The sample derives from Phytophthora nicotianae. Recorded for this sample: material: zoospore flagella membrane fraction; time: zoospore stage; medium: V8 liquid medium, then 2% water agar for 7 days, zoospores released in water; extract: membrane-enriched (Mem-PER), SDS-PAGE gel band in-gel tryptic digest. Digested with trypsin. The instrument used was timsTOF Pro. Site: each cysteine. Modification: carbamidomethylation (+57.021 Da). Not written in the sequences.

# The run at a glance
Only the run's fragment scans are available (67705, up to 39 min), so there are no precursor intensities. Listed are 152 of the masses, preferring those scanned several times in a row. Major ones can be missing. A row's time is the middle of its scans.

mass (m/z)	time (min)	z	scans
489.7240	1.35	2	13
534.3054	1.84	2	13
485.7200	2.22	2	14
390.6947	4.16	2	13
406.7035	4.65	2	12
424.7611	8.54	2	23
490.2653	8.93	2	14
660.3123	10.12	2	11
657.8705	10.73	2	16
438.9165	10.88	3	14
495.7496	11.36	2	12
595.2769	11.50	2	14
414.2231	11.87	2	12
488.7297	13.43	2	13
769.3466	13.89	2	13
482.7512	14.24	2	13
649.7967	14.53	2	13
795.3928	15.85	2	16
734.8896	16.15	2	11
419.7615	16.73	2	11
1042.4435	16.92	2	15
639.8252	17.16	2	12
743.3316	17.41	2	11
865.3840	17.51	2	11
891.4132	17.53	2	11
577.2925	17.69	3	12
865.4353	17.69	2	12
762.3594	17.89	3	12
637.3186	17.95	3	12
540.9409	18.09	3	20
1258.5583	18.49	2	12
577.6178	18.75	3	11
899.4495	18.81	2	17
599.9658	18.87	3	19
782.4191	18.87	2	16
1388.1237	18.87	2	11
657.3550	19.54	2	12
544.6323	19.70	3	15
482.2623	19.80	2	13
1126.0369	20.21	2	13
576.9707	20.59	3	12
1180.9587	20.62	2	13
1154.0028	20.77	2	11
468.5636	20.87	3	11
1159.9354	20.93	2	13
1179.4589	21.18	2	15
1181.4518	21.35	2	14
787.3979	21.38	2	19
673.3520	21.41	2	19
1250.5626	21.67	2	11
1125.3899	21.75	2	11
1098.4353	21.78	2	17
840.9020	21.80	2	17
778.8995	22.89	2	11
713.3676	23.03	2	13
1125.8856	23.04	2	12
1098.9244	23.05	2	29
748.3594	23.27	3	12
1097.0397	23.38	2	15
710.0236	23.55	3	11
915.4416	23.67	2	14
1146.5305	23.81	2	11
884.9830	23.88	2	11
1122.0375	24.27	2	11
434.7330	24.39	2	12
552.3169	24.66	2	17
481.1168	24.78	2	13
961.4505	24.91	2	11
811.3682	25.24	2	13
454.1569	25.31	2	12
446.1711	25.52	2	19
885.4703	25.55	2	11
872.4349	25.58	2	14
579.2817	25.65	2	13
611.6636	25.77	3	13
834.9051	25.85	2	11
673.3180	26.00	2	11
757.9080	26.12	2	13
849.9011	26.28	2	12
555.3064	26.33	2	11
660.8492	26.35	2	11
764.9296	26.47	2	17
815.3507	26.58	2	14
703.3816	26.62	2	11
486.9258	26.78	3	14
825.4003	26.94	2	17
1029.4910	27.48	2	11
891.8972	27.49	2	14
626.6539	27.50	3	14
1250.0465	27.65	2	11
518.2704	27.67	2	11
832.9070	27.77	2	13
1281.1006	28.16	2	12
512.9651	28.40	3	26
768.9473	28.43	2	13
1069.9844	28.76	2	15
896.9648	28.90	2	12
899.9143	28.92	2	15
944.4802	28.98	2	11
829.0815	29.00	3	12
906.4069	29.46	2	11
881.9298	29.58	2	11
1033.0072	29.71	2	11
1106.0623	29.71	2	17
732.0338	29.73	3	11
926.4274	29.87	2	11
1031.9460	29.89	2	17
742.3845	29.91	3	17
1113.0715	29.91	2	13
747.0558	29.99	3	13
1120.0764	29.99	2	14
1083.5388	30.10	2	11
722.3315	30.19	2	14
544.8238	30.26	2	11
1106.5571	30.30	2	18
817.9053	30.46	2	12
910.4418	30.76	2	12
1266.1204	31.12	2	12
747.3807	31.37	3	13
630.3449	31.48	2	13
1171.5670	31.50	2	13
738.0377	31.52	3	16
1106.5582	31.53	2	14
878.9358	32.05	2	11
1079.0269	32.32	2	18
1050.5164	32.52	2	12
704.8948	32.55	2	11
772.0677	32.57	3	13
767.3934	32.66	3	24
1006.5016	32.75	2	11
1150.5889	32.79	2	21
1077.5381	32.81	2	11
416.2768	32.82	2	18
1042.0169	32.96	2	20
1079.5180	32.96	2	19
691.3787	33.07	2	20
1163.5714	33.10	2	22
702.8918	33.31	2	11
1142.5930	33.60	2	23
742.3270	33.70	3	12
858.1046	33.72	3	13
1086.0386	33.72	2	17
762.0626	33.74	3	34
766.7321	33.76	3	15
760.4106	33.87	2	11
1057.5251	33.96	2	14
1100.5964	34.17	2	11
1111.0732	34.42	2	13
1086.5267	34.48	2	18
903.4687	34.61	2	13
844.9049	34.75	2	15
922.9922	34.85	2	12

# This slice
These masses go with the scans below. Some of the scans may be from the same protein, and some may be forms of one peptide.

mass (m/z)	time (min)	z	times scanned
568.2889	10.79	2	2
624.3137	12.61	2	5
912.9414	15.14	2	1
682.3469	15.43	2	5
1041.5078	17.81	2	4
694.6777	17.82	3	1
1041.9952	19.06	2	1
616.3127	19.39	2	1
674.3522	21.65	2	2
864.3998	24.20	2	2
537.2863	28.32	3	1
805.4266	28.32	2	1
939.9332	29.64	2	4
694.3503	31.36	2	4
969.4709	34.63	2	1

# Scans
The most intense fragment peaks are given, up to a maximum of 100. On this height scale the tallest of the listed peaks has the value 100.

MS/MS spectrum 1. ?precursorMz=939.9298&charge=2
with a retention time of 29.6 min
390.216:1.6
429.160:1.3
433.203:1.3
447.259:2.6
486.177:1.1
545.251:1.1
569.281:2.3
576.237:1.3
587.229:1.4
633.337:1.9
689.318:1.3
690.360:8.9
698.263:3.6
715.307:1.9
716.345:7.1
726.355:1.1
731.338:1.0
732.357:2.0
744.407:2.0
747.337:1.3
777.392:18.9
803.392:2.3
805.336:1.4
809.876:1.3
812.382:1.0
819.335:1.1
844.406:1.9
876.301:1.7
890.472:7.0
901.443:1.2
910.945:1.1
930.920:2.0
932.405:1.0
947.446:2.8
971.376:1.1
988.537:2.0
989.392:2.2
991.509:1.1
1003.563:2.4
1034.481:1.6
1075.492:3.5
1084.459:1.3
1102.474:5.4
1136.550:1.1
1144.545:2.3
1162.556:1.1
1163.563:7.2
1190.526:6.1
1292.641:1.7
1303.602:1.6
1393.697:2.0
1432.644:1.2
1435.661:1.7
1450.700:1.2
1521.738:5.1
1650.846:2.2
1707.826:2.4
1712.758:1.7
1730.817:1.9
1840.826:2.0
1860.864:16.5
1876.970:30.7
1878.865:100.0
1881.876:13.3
Assignments: y3 433.203 | b5 576.237 | b6 689.318 | y6 732.357 | y7 803.392 | p-H2O^2 930.920 | b9 932.405 | y9 947.446 | y11 1075.492 | y12 1190.526 | y13 1303.602
Sequences that fit:
1. DDTLMLDGAGSAEAVEER (90%)
Protein: Chaperonin GroL (L914_12624, W2KT68)

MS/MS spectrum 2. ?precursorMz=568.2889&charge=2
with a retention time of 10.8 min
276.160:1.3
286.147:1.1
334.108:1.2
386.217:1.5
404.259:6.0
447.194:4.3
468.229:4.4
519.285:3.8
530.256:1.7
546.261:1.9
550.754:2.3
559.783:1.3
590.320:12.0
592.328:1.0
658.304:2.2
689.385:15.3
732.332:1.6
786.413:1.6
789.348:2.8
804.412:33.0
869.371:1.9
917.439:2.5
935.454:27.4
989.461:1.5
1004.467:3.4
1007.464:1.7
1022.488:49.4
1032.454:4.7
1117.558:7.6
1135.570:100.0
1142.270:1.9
Assignments: y2 276.160 | internal SMD 334.108 | b4 447.194 | y8^2 468.229 | y4 519.285 | b5 546.261 | p-NH3^2 559.783 | y5 590.320 | y6 689.385 | b7 732.332 | y7-H2O 786.413 | y7 804.412 | y8-H2O 917.439 | y8 935.454 | b9 989.461 | y9-H2O 1004.467 | y9 1022.488 | p 1135.570
Sequences that fit:
1. LSMDVADKEK (99%)
Protein: Chaperonin GroL (L914_12624, W2KT68)

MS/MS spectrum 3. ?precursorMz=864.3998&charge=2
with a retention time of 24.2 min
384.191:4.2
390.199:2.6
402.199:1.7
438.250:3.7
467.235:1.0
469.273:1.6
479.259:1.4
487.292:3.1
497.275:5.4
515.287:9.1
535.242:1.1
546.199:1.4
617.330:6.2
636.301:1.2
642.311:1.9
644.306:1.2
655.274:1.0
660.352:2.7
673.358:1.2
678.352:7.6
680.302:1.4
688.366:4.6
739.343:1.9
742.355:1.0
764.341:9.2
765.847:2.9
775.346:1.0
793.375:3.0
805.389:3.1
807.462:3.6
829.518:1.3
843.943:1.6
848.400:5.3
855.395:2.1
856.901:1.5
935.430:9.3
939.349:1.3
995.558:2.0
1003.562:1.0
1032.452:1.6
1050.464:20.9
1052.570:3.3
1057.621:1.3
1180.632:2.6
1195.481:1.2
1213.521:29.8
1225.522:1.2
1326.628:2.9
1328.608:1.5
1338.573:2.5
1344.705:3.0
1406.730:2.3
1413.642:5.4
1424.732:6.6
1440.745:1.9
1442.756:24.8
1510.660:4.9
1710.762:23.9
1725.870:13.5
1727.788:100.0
Assignments: b4-H2O 384.191 | y3 390.199 | b4 402.199 | a5 487.292 | b5-H2O 497.275 | b5 515.287 | y5 617.330 | b6 678.352 | y6 688.366 | y13^2 764.341 | b7 793.375 | y7 848.400 | p-H2O^2 855.395 | y8 935.430 | y9-H2O 1032.452 | y9 1050.464 | y10 1213.521 | b11 1225.522 | y11 1326.628 | y12 1413.642 | y13-NH3 1510.660
Sequences that fit:
1. SLNSLYDSCANLDQK (99%)
Protein: Chaperonin GroL (L914_12624, W2KT68)

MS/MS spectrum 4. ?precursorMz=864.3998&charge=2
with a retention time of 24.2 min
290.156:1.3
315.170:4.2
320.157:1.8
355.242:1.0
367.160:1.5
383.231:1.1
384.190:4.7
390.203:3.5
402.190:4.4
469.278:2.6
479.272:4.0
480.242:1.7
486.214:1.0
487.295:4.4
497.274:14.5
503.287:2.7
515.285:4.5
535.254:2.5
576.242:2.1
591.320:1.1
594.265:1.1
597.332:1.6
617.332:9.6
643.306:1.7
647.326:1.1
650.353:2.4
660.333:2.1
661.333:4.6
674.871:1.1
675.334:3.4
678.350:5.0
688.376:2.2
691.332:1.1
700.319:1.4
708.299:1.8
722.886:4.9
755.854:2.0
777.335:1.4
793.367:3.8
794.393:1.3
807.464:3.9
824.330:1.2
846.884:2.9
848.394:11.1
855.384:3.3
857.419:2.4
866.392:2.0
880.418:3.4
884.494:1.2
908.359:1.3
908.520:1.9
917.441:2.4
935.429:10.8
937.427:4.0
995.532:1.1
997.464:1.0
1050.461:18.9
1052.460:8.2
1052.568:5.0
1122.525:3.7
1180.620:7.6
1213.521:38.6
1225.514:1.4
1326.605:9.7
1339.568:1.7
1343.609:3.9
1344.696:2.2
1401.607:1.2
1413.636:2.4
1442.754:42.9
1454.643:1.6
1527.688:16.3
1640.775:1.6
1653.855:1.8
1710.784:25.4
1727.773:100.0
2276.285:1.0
Same precursor as scan 3 and at about the same time. Shared peaks include scan 3's y5, y6, y7, y8, y9, y10, y11 and y12.
Assignments: b3 315.170 | b4-H2O 384.190 | y3 390.203 | a5 487.295 | b5-H2O 497.274 | y4 503.287 | b5 515.285 | y5 617.332 | a6 650.353 | b6-H2O 660.333 | b6-NH3 661.333 | b6 678.350 | y6 688.376 | b7 793.367 | y7 848.394 | p-H2O^2 855.384 | b8 880.418 | y8 935.429 | y9 1050.461 | y10 1213.521 | b11 1225.514 | y11 1326.605 | y12 1413.636 | y13 1527.688 | y14 1640.775
Sequences that fit:
1. SLNSLYDSCANLDQK (99%)
Protein: Chaperonin GroL (L914_12624, W2KT68)

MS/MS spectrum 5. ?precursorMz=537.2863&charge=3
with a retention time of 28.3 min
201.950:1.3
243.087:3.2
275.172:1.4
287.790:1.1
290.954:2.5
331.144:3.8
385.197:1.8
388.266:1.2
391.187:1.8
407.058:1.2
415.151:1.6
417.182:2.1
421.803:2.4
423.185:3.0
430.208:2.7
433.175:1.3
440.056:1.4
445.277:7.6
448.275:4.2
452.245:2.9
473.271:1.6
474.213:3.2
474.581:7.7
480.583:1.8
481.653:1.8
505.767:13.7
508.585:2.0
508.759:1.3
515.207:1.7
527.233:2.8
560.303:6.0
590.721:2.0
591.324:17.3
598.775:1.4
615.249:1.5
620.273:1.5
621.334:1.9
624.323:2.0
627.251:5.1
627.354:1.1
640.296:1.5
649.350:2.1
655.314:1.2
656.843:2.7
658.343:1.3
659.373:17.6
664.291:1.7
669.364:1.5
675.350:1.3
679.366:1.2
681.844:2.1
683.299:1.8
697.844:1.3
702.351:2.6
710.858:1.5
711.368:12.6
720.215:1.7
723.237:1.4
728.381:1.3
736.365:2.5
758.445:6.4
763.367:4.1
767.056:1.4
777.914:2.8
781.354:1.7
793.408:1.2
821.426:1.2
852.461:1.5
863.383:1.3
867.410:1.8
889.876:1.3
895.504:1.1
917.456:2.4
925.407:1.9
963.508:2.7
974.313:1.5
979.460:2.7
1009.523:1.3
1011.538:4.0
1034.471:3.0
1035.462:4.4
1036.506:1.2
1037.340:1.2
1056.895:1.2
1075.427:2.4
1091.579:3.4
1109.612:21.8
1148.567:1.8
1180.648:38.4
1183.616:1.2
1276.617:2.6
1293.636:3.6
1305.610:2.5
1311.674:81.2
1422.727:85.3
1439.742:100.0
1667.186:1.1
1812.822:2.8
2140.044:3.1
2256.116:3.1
Assignments: y2 275.172 | internal QMA 331.144 | internal MAVD 417.182 | b4 430.208 | y4 445.277 | y13^3 480.583 | y9^2 505.767 | y5 560.303 | y6 659.373 | y13-H2O^2 711.368 | y7 758.445 | y8 895.504 | y10-H2O 1091.579 | y10 1109.612 | y11 1180.648 | y12 1311.674 | y13-NH3 1422.727 | y13 1439.742
Sequences that fit:
1. GIQMAVDHVVDGLQK (99%)
Protein: Chaperonin GroL (L914_12624, W2KT68)

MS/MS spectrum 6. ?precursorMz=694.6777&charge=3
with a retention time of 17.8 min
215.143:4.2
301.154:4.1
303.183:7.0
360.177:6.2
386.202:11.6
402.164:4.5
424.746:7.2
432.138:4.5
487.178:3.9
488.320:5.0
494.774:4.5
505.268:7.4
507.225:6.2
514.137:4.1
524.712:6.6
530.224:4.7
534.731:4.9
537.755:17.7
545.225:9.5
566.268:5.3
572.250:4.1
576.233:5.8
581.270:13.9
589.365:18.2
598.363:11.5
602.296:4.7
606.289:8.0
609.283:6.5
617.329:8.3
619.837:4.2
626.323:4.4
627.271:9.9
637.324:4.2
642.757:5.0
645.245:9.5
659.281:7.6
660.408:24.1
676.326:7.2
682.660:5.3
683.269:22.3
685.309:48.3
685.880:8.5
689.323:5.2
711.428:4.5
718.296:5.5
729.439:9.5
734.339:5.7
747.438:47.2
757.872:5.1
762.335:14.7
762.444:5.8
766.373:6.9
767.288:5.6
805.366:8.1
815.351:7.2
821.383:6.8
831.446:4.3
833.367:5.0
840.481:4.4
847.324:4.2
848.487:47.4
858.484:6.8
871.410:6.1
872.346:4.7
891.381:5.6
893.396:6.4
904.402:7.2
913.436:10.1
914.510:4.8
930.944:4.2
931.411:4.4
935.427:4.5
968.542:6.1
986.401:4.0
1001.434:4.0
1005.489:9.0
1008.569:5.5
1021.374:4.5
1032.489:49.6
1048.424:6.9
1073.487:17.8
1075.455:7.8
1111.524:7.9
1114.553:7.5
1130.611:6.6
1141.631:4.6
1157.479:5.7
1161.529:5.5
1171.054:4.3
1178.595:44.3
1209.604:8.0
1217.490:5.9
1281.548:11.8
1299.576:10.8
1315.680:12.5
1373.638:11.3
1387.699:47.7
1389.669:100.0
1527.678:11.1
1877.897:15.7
Assignments: internal TNDA 402.164 | y8^2 424.746 | y4 488.320 | y10-H2O^2 494.774 | y5 589.365 | y6 660.408 | y7 747.438 | b8 762.335 | y16-H2O^2 766.373 | a9 805.366 | b9-H2O 815.351 | b9 833.367 | y8 848.487 | b10 904.402 | y12 1178.595 | b14-NH3 1217.490 | y20-H2O 1877.897
Sequences that fit:
1. SVASSTNDAAGDGTTSATVLTR (90%)
Protein: Chaperonin GroL (L914_12624, W2KT68)

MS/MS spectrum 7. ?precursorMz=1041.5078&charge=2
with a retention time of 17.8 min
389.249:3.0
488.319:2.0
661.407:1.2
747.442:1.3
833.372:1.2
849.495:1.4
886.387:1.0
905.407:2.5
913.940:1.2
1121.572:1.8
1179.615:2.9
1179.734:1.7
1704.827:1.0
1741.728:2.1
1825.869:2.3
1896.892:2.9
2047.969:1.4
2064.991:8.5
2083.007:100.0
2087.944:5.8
Same neutral mass as scan 6, at another charge and at about the same time. The peaks in common include that scan's b9, y4 and y7.
Assignments: y3 389.249 | y4 488.319 | y7 747.442 | b9 833.372 | b10-H2O 886.387 | y11 1121.572
Sequences that fit:
1. SVASSTNDAAGDGTTSATVLTR (60%)
2. other (40%)
Protein: Chaperonin GroL (L914_12624, W2KT68), if the peptide is right

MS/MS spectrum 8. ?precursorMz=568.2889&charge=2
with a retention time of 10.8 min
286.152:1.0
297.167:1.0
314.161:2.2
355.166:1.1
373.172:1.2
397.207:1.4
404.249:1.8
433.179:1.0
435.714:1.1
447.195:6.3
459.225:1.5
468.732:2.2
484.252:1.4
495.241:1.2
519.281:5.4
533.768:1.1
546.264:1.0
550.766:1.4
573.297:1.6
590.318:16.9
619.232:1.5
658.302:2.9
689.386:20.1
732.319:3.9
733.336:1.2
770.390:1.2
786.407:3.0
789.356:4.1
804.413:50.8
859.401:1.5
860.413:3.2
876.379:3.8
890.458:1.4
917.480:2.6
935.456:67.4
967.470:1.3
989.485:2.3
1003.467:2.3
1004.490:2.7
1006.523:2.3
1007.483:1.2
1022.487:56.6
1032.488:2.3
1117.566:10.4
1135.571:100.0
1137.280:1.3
The same precursor as scan 2 and at about the same time. Recurring here: that scan's b5, b7, y4, y5, y6, y7, y8 and y9.
Assignments: b3-H2O 314.161 | internal DKE-H2O 355.166 | internal DKE 373.172 | y3 404.249 | internal SMDV 433.179 | b4 447.195 | y8-H2O^2 459.225 | b9^2 495.241 | y4 519.281 | b5 546.264 | y5-NH3 573.297 | y5 590.318 | y6 689.386 | b7 732.319 | y7-H2O 786.407 | y7 804.413 | b8 860.413 | y8 935.456 | y9-H2O 1004.490 | y9 1022.487 | p 1135.571
Sequences that fit:
1. LSMDVADKEK (99%)
Protein: Chaperonin GroL (L914_12624, W2KT68)

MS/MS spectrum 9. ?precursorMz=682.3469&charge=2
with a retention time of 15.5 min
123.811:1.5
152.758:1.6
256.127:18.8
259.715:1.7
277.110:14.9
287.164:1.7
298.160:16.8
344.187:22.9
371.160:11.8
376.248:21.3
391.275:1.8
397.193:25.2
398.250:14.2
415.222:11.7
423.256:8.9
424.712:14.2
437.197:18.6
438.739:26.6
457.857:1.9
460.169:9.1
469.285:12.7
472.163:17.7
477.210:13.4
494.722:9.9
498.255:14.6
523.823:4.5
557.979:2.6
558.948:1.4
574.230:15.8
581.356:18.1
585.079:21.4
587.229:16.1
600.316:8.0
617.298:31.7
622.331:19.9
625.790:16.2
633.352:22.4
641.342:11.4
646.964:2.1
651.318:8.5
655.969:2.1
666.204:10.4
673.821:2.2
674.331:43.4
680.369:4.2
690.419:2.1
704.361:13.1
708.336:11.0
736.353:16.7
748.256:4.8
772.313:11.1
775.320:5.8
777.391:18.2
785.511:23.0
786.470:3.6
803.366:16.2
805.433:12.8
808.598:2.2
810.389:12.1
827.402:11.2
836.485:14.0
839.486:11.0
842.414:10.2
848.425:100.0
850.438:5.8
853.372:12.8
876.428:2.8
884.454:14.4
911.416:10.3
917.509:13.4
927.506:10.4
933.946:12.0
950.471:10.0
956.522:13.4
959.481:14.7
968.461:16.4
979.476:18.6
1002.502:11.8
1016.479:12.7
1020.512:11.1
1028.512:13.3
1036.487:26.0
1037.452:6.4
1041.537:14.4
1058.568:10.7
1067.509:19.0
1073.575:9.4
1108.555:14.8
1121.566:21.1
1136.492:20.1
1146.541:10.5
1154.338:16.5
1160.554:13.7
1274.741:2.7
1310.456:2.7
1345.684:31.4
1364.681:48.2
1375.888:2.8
Assignments: b3 344.187 | b4 415.222 | y8^2 424.712 | b5-H2O 498.255 | y12-NH3^2 617.298 | y6 622.331 | y12^2 625.790 | p-NH3^2 673.821 | y8 848.425 | y10-H2O 1002.502 | y10 1020.512 | y11 1121.566 | b11 1146.541
Sequences that fit:
1. LETATPEM(+15.99)LGSAK (95%)
Protein: Chaperonin GroL (L914_12624, W2KT68)

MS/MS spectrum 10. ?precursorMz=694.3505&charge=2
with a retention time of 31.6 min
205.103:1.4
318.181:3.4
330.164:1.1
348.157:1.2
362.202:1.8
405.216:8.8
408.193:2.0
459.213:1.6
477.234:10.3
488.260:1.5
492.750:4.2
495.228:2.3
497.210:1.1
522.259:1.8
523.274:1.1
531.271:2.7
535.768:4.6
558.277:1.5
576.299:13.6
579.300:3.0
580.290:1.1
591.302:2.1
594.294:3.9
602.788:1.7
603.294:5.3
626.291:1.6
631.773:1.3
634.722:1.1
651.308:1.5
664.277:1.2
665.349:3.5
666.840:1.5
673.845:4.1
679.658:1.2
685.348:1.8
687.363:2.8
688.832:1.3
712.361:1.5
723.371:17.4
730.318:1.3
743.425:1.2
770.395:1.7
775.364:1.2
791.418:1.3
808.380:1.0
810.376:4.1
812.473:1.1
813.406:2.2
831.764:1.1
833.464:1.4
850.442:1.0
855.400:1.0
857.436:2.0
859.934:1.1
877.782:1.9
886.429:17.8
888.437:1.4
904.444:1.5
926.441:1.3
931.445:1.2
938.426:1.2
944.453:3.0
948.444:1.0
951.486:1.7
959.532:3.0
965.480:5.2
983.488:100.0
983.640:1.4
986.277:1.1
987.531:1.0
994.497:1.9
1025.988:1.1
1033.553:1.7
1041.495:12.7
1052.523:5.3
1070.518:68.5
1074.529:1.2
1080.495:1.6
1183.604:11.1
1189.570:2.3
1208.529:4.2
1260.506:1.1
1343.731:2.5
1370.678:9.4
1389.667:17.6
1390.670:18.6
Assignments: b3 318.181 | internal SPY 348.157 | b4 405.216 | internal PYF 408.193 | y4-H2O 459.213 | y4 477.234 | internal SPYF 495.228 | y9^2 535.768 | y5 576.299 | p-H2O^2 685.348 | y6 723.371 | y7 886.429 | y8-H2O 965.480 | y8 983.488 | b9-H2O 994.497 | y9-H2O 1052.523 | y9 1070.518 | y10 1183.604
Sequences that fit:
1. GFISPYFVTDNK (99%)
Protein: Chaperonin GroL (L914_12624, W2KT68)

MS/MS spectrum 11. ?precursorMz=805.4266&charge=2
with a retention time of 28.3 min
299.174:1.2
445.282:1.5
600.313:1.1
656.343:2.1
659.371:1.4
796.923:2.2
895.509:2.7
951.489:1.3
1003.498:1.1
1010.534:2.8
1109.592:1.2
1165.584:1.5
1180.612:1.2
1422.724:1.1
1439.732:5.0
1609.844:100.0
The same neutral mass as scan 5, at another charge and at about the same time. Recurring here: scan 5's y4, y6, y8, y10 and y13.
Assignments: b3 299.174 | y4 445.282 | b6 600.313 | y12^2 656.343 | y6 659.371 | p-NH3^2 796.923 | y8 895.509 | b9 951.489 | y9 1010.534 | y10 1109.592 | b11 1165.584 | y11 1180.612 | y13-NH3 1422.724 | y13 1439.732 | p 1609.844
Sequences that fit:
1. GIQMAVDHVVDGLQK (99%)
Protein: Chaperonin GroL (L914_12624, W2KT68)

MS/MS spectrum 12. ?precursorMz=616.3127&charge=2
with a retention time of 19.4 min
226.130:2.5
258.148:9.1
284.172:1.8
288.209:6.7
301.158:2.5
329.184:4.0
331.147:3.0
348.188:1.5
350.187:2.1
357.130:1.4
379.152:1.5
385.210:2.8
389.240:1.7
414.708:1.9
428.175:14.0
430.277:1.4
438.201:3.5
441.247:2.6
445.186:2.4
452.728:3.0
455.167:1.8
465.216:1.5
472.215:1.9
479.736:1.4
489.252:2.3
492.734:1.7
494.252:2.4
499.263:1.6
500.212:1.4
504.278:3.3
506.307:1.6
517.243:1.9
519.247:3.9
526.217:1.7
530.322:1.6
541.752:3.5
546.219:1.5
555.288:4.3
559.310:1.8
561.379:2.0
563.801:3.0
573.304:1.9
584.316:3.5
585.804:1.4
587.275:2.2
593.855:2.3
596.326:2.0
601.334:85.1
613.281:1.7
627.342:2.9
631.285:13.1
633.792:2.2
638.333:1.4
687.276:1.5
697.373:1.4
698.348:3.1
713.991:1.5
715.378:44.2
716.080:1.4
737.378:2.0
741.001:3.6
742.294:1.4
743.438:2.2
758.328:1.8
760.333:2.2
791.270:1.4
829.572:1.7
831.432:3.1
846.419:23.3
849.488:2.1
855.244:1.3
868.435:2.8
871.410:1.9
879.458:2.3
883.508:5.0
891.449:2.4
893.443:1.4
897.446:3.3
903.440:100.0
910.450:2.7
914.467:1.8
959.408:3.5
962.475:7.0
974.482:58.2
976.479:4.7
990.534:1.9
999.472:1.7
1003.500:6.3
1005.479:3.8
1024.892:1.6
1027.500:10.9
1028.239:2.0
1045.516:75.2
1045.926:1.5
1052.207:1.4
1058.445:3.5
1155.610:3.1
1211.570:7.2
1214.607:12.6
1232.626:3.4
Assignments: b3 258.148 | b4 329.184 | internal AAGM 331.147 | y7-H2O^2 414.708 | a6 489.252 | y4 504.278 | b6 517.243 | y5 601.334 | b7-H2O 613.281 | b7 631.285 | y6-H2O 697.373 | y6-NH3 698.348 | y6 715.378 | y7 846.419 | y8 903.440 | y9 974.482 | y10-H2O 1027.500 | y10 1045.516
Sequences that fit:
1. SVAAGMNPTDLR (99%)
Protein: Chaperonin GroL (L914_12624, W2KT68)

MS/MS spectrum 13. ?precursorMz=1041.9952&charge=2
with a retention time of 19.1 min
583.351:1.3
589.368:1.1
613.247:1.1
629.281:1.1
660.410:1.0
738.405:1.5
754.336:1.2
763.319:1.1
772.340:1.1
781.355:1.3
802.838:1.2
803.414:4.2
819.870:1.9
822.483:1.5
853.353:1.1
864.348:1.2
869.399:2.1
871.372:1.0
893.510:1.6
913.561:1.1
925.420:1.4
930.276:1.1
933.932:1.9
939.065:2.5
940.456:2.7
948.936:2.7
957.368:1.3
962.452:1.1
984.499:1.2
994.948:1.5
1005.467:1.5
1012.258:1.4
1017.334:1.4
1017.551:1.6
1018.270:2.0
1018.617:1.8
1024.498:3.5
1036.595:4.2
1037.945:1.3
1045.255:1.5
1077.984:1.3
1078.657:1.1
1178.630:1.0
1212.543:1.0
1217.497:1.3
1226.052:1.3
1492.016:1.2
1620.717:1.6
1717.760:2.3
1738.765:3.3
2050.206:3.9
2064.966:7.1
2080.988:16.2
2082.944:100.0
Assignments: y5 589.368 | y6 660.410 | b8 763.319 | y20^2 948.936 | b14-H2O 1217.497
Sequences that fit:
1. SVASSTN(+0.98)DAAGDGTTSATVLTR (45%)
2. other (55%)
Protein: Chaperonin GroL (L914_12624, W2KT68), if the peptide is right

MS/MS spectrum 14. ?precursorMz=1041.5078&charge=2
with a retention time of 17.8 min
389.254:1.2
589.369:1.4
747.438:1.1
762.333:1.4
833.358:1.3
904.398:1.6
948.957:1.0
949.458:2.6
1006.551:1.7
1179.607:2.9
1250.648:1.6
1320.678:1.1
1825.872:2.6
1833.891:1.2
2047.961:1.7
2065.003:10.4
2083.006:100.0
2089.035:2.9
Same neutral mass as scan 6, at another charge and at about the same time. Recurring here: that scan's b8, b9, b10, y5 and y7.
Assignments: y3 389.254 | y5 589.369 | y7 747.438 | b8 762.333 | b9 833.358 | b10 904.398 | y10 1006.551 | y14 1320.678
Sequences that fit:
1. SVASSTNDAAGDGTTSATVLTR (90%)
Protein: Chaperonin GroL (L914_12624, W2KT68)

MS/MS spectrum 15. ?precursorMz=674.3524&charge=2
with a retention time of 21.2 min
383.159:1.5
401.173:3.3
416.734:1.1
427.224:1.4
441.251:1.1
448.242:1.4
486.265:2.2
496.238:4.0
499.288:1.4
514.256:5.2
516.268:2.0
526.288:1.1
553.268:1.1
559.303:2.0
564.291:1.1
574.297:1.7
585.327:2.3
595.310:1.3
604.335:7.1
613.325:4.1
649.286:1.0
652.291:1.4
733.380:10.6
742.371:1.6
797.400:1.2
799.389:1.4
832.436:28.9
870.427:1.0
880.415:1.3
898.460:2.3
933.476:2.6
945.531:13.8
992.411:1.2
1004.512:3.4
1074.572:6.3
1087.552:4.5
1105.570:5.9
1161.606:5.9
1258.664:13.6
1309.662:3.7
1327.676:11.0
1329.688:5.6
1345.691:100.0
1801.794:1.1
Compared with scan 9, this peptide measures about 15.99 Da lighter. Moved by the same mass: scan 9's y8 to 832.436, y10 to 1004.512, y11 to 1105.570.
Assignments: b5 516.268 | a6 585.327 | b6-H2O 595.310 | b6 613.325 | b7 742.371 | y8 832.436 | y9 933.476 | y10 1004.512 | y11-H2O 1087.552 | y11 1105.570
Sequences that fit:
1. LETATPEMLGSAK (99%)
Protein: Chaperonin GroL (L914_12624, W2KT68)
Looks chimeric with: SPSELVEGVTAEK (2+, m/z 673.35): b4 401.173 | y4 448.242 | b5 514.256 | y6 604.335 | y7 733.380 | b8 799.389 | b9 898.460 | y9 945.531 | y10 1074.572 | y11 1161.606 | y12 1258.664

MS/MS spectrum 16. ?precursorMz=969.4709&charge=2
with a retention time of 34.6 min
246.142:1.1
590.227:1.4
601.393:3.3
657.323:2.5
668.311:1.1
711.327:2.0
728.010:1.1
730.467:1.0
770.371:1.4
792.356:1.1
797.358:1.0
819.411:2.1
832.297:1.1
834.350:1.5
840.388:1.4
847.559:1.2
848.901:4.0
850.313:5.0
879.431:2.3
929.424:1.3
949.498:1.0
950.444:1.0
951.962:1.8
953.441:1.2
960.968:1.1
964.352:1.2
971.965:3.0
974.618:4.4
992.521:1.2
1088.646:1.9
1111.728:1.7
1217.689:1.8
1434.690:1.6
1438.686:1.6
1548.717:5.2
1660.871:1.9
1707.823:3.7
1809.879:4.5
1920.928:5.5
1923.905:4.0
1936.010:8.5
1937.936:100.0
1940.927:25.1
Assignments: b5 590.227 | y5 601.393 | y13^2 819.411 | b7-H2O 832.297 | b7 850.313 | p-NH3^2 960.968 | b8 964.352 | y8 974.618 | y9 1088.646 | y10 1217.689 | p 1937.936
Sequences that fit:
1. TQACEMENPYILLVEK (90%)
Protein: Chaperonin GroL (L914_12624, W2KT68)

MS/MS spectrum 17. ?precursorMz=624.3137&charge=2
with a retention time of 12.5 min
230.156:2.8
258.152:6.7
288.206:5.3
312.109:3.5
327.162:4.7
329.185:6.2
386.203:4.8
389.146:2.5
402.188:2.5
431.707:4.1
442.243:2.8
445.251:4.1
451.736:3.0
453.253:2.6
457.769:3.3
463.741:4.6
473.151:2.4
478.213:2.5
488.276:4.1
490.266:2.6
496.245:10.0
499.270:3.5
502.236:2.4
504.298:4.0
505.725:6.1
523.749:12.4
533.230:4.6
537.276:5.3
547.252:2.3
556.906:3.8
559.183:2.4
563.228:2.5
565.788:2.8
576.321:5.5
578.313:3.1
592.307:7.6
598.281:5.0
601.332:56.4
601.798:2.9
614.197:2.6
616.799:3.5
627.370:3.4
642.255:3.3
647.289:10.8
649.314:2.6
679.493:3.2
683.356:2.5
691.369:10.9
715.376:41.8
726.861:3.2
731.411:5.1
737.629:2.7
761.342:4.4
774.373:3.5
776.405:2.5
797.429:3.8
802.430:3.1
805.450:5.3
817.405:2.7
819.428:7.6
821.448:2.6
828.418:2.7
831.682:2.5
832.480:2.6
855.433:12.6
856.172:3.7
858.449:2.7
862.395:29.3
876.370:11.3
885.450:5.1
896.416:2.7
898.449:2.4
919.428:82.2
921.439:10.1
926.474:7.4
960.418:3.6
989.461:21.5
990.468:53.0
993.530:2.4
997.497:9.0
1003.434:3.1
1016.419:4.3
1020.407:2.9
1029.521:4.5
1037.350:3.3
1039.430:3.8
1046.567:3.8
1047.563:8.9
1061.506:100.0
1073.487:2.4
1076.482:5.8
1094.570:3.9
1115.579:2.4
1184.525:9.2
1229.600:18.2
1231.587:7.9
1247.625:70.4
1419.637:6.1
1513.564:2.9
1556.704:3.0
Relative to scan 12, this peptide measures about 16.00 Da heavier. Shared peaks include that scan's b4, y5 and y6. Moved by the same mass: scan 12's b7 to 647.289, y8 to 919.428, y9 to 990.468, y10 to 1061.506.
Assignments: y2 288.206 | b4 329.185 | b5 386.203 | y7^2 431.707 | b6 533.230 | p-CH4SO^2 592.307 | y5 601.332 | b7 647.289 | y6 715.376 | y8-CH4SO 855.433 | y7 862.395 | b10-CH4SO 896.416 | y8 919.428 | y9-CH4SO 926.474 | b10 960.418 | y9 990.468 | y10 1061.506 | b11 1073.487
Sequences that fit:
1. SVAAGM(+15.99)NPTDLR (99%)
Protein: Chaperonin GroL (L914_12624, W2KT68)

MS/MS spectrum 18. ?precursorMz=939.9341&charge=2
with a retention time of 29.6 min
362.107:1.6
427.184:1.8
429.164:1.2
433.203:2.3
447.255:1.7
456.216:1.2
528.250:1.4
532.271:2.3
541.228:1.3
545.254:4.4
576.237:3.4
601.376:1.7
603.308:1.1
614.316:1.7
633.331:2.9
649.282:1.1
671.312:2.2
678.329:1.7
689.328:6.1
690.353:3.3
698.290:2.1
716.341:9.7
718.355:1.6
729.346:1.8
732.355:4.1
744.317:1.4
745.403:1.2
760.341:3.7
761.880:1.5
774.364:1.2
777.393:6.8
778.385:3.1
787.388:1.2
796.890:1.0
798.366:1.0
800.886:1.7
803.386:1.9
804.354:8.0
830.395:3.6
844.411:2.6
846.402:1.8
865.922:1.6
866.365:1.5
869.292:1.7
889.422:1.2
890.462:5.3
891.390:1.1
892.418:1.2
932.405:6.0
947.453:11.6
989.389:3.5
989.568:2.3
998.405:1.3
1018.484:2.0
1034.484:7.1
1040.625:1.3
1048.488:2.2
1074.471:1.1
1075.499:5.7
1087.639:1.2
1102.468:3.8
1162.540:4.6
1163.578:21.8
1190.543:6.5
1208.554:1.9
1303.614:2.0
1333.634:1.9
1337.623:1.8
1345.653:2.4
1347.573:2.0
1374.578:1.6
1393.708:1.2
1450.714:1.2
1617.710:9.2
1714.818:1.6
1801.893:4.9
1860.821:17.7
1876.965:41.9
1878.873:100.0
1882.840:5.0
Same precursor as scan 1 and at about the same time. Recurring here: that scan's b9, y3, y6, y7, y9, y11, y12 and y13.
Assignments: b4-H2O 427.184 | y3 433.203 | y4 532.271 | b5 576.237 | y5 603.308 | b6-H2O 671.312 | b6 689.328 | y6 732.355 | y15^2 774.364 | y7 803.386 | b7 804.354 | b9 932.405 | y9 947.453 | y10 1018.484 | y11 1075.499 | y12 1190.543 | y13 1303.614 | b14 1347.573
Sequences that fit:
1. DDTLMLDGAGSAEAVEER (99%)
Protein: Chaperonin GroL (L914_12624, W2KT68)

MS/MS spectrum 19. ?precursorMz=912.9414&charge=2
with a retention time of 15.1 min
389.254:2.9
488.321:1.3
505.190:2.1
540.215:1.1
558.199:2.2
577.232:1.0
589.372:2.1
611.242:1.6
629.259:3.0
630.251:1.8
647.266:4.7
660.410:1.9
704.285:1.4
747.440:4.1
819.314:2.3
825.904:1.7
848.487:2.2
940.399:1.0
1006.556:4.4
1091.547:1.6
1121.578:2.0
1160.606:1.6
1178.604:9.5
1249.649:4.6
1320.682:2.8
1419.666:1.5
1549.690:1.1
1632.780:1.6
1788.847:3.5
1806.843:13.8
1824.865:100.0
Relative to scan 14, the neutral mass is about 257.13 Da lighter. Shared peaks include scan 14's y3, y5, y7, y10 and y14. Shifted by that mass: scan 14's b8 to 505.190 (b5 here), b10 to 647.266 (b7 here).
Assignments: y3 389.254 | y4 488.321 | b5 505.190 | y5 589.372 | b7-H2O 629.259 | b7 647.266 | y6 660.410 | b8 704.285 | y7 747.440 | b9 819.314 | y17^2 825.904 | y8 848.487 | y10 1006.556 | y11 1121.578 | y12-H2O 1160.606 | y12 1178.604 | y13 1249.649 | y14 1320.682 | b17 1549.690 | y17-H2O 1632.780 | p 1824.865
Sequences that fit:
1. SSTNDAAGDGTTSATVLTR (99%)
Protein: Chaperonin GroL (L914_12624, W2KT68)

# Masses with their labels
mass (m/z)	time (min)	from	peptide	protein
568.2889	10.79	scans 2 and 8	LSMDVADKEK	Chaperonin GroL (W2KT68)
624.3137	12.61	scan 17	SVAAGM(+15.99)NPTDLR	Chaperonin GroL (W2KT68)
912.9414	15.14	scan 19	SSTNDAAGDGTTSATVLTR	Chaperonin GroL (W2KT68)
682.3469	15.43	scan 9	LETATPEM(+15.99)LGSAK	Chaperonin GroL (W2KT68)
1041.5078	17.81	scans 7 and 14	SVASSTNDAAGDGTTSATVLTR	Chaperonin GroL (W2KT68)
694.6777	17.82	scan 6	SVASSTNDAAGDGTTSATVLTR	Chaperonin GroL (W2KT68)
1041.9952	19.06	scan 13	SVASSTN(+0.98)DAAGDGTTSATVLTR (only a guess)	Chaperonin GroL (W2KT68), if the peptide is right
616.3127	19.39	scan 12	SVAAGMNPTDLR	Chaperonin GroL (W2KT68)
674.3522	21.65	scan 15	LETATPEMLGSAK	Chaperonin GroL (W2KT68)
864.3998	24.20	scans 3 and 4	SLNSLYDSCANLDQK	Chaperonin GroL (W2KT68)
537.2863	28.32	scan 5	GIQMAVDHVVDGLQK	Chaperonin GroL (W2KT68)
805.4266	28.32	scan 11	GIQMAVDHVVDGLQK	Chaperonin GroL (W2KT68)
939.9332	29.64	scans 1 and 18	DDTLMLDGAGSAEAVEER	Chaperonin GroL (W2KT68)
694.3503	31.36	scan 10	GFISPYFVTDNK	Chaperonin GroL (W2KT68)
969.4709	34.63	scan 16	TQACEMENPYILLVEK	Chaperonin GroL (W2KT68)

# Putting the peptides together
- Scans 1, 2, 3, 4, 5, 6, 8, 9, 10, 11, 12, 14, 15, 16, 17, 18 and 19: 10 peptides of Chaperonin GroL (L914_12624, W2KT68). These scans cover residues 121-142, 151-162, 164-188, 243-270, 354-366, 373-390 and 470-484 of its 598 residues. Scans 7 and 13 may belong here too.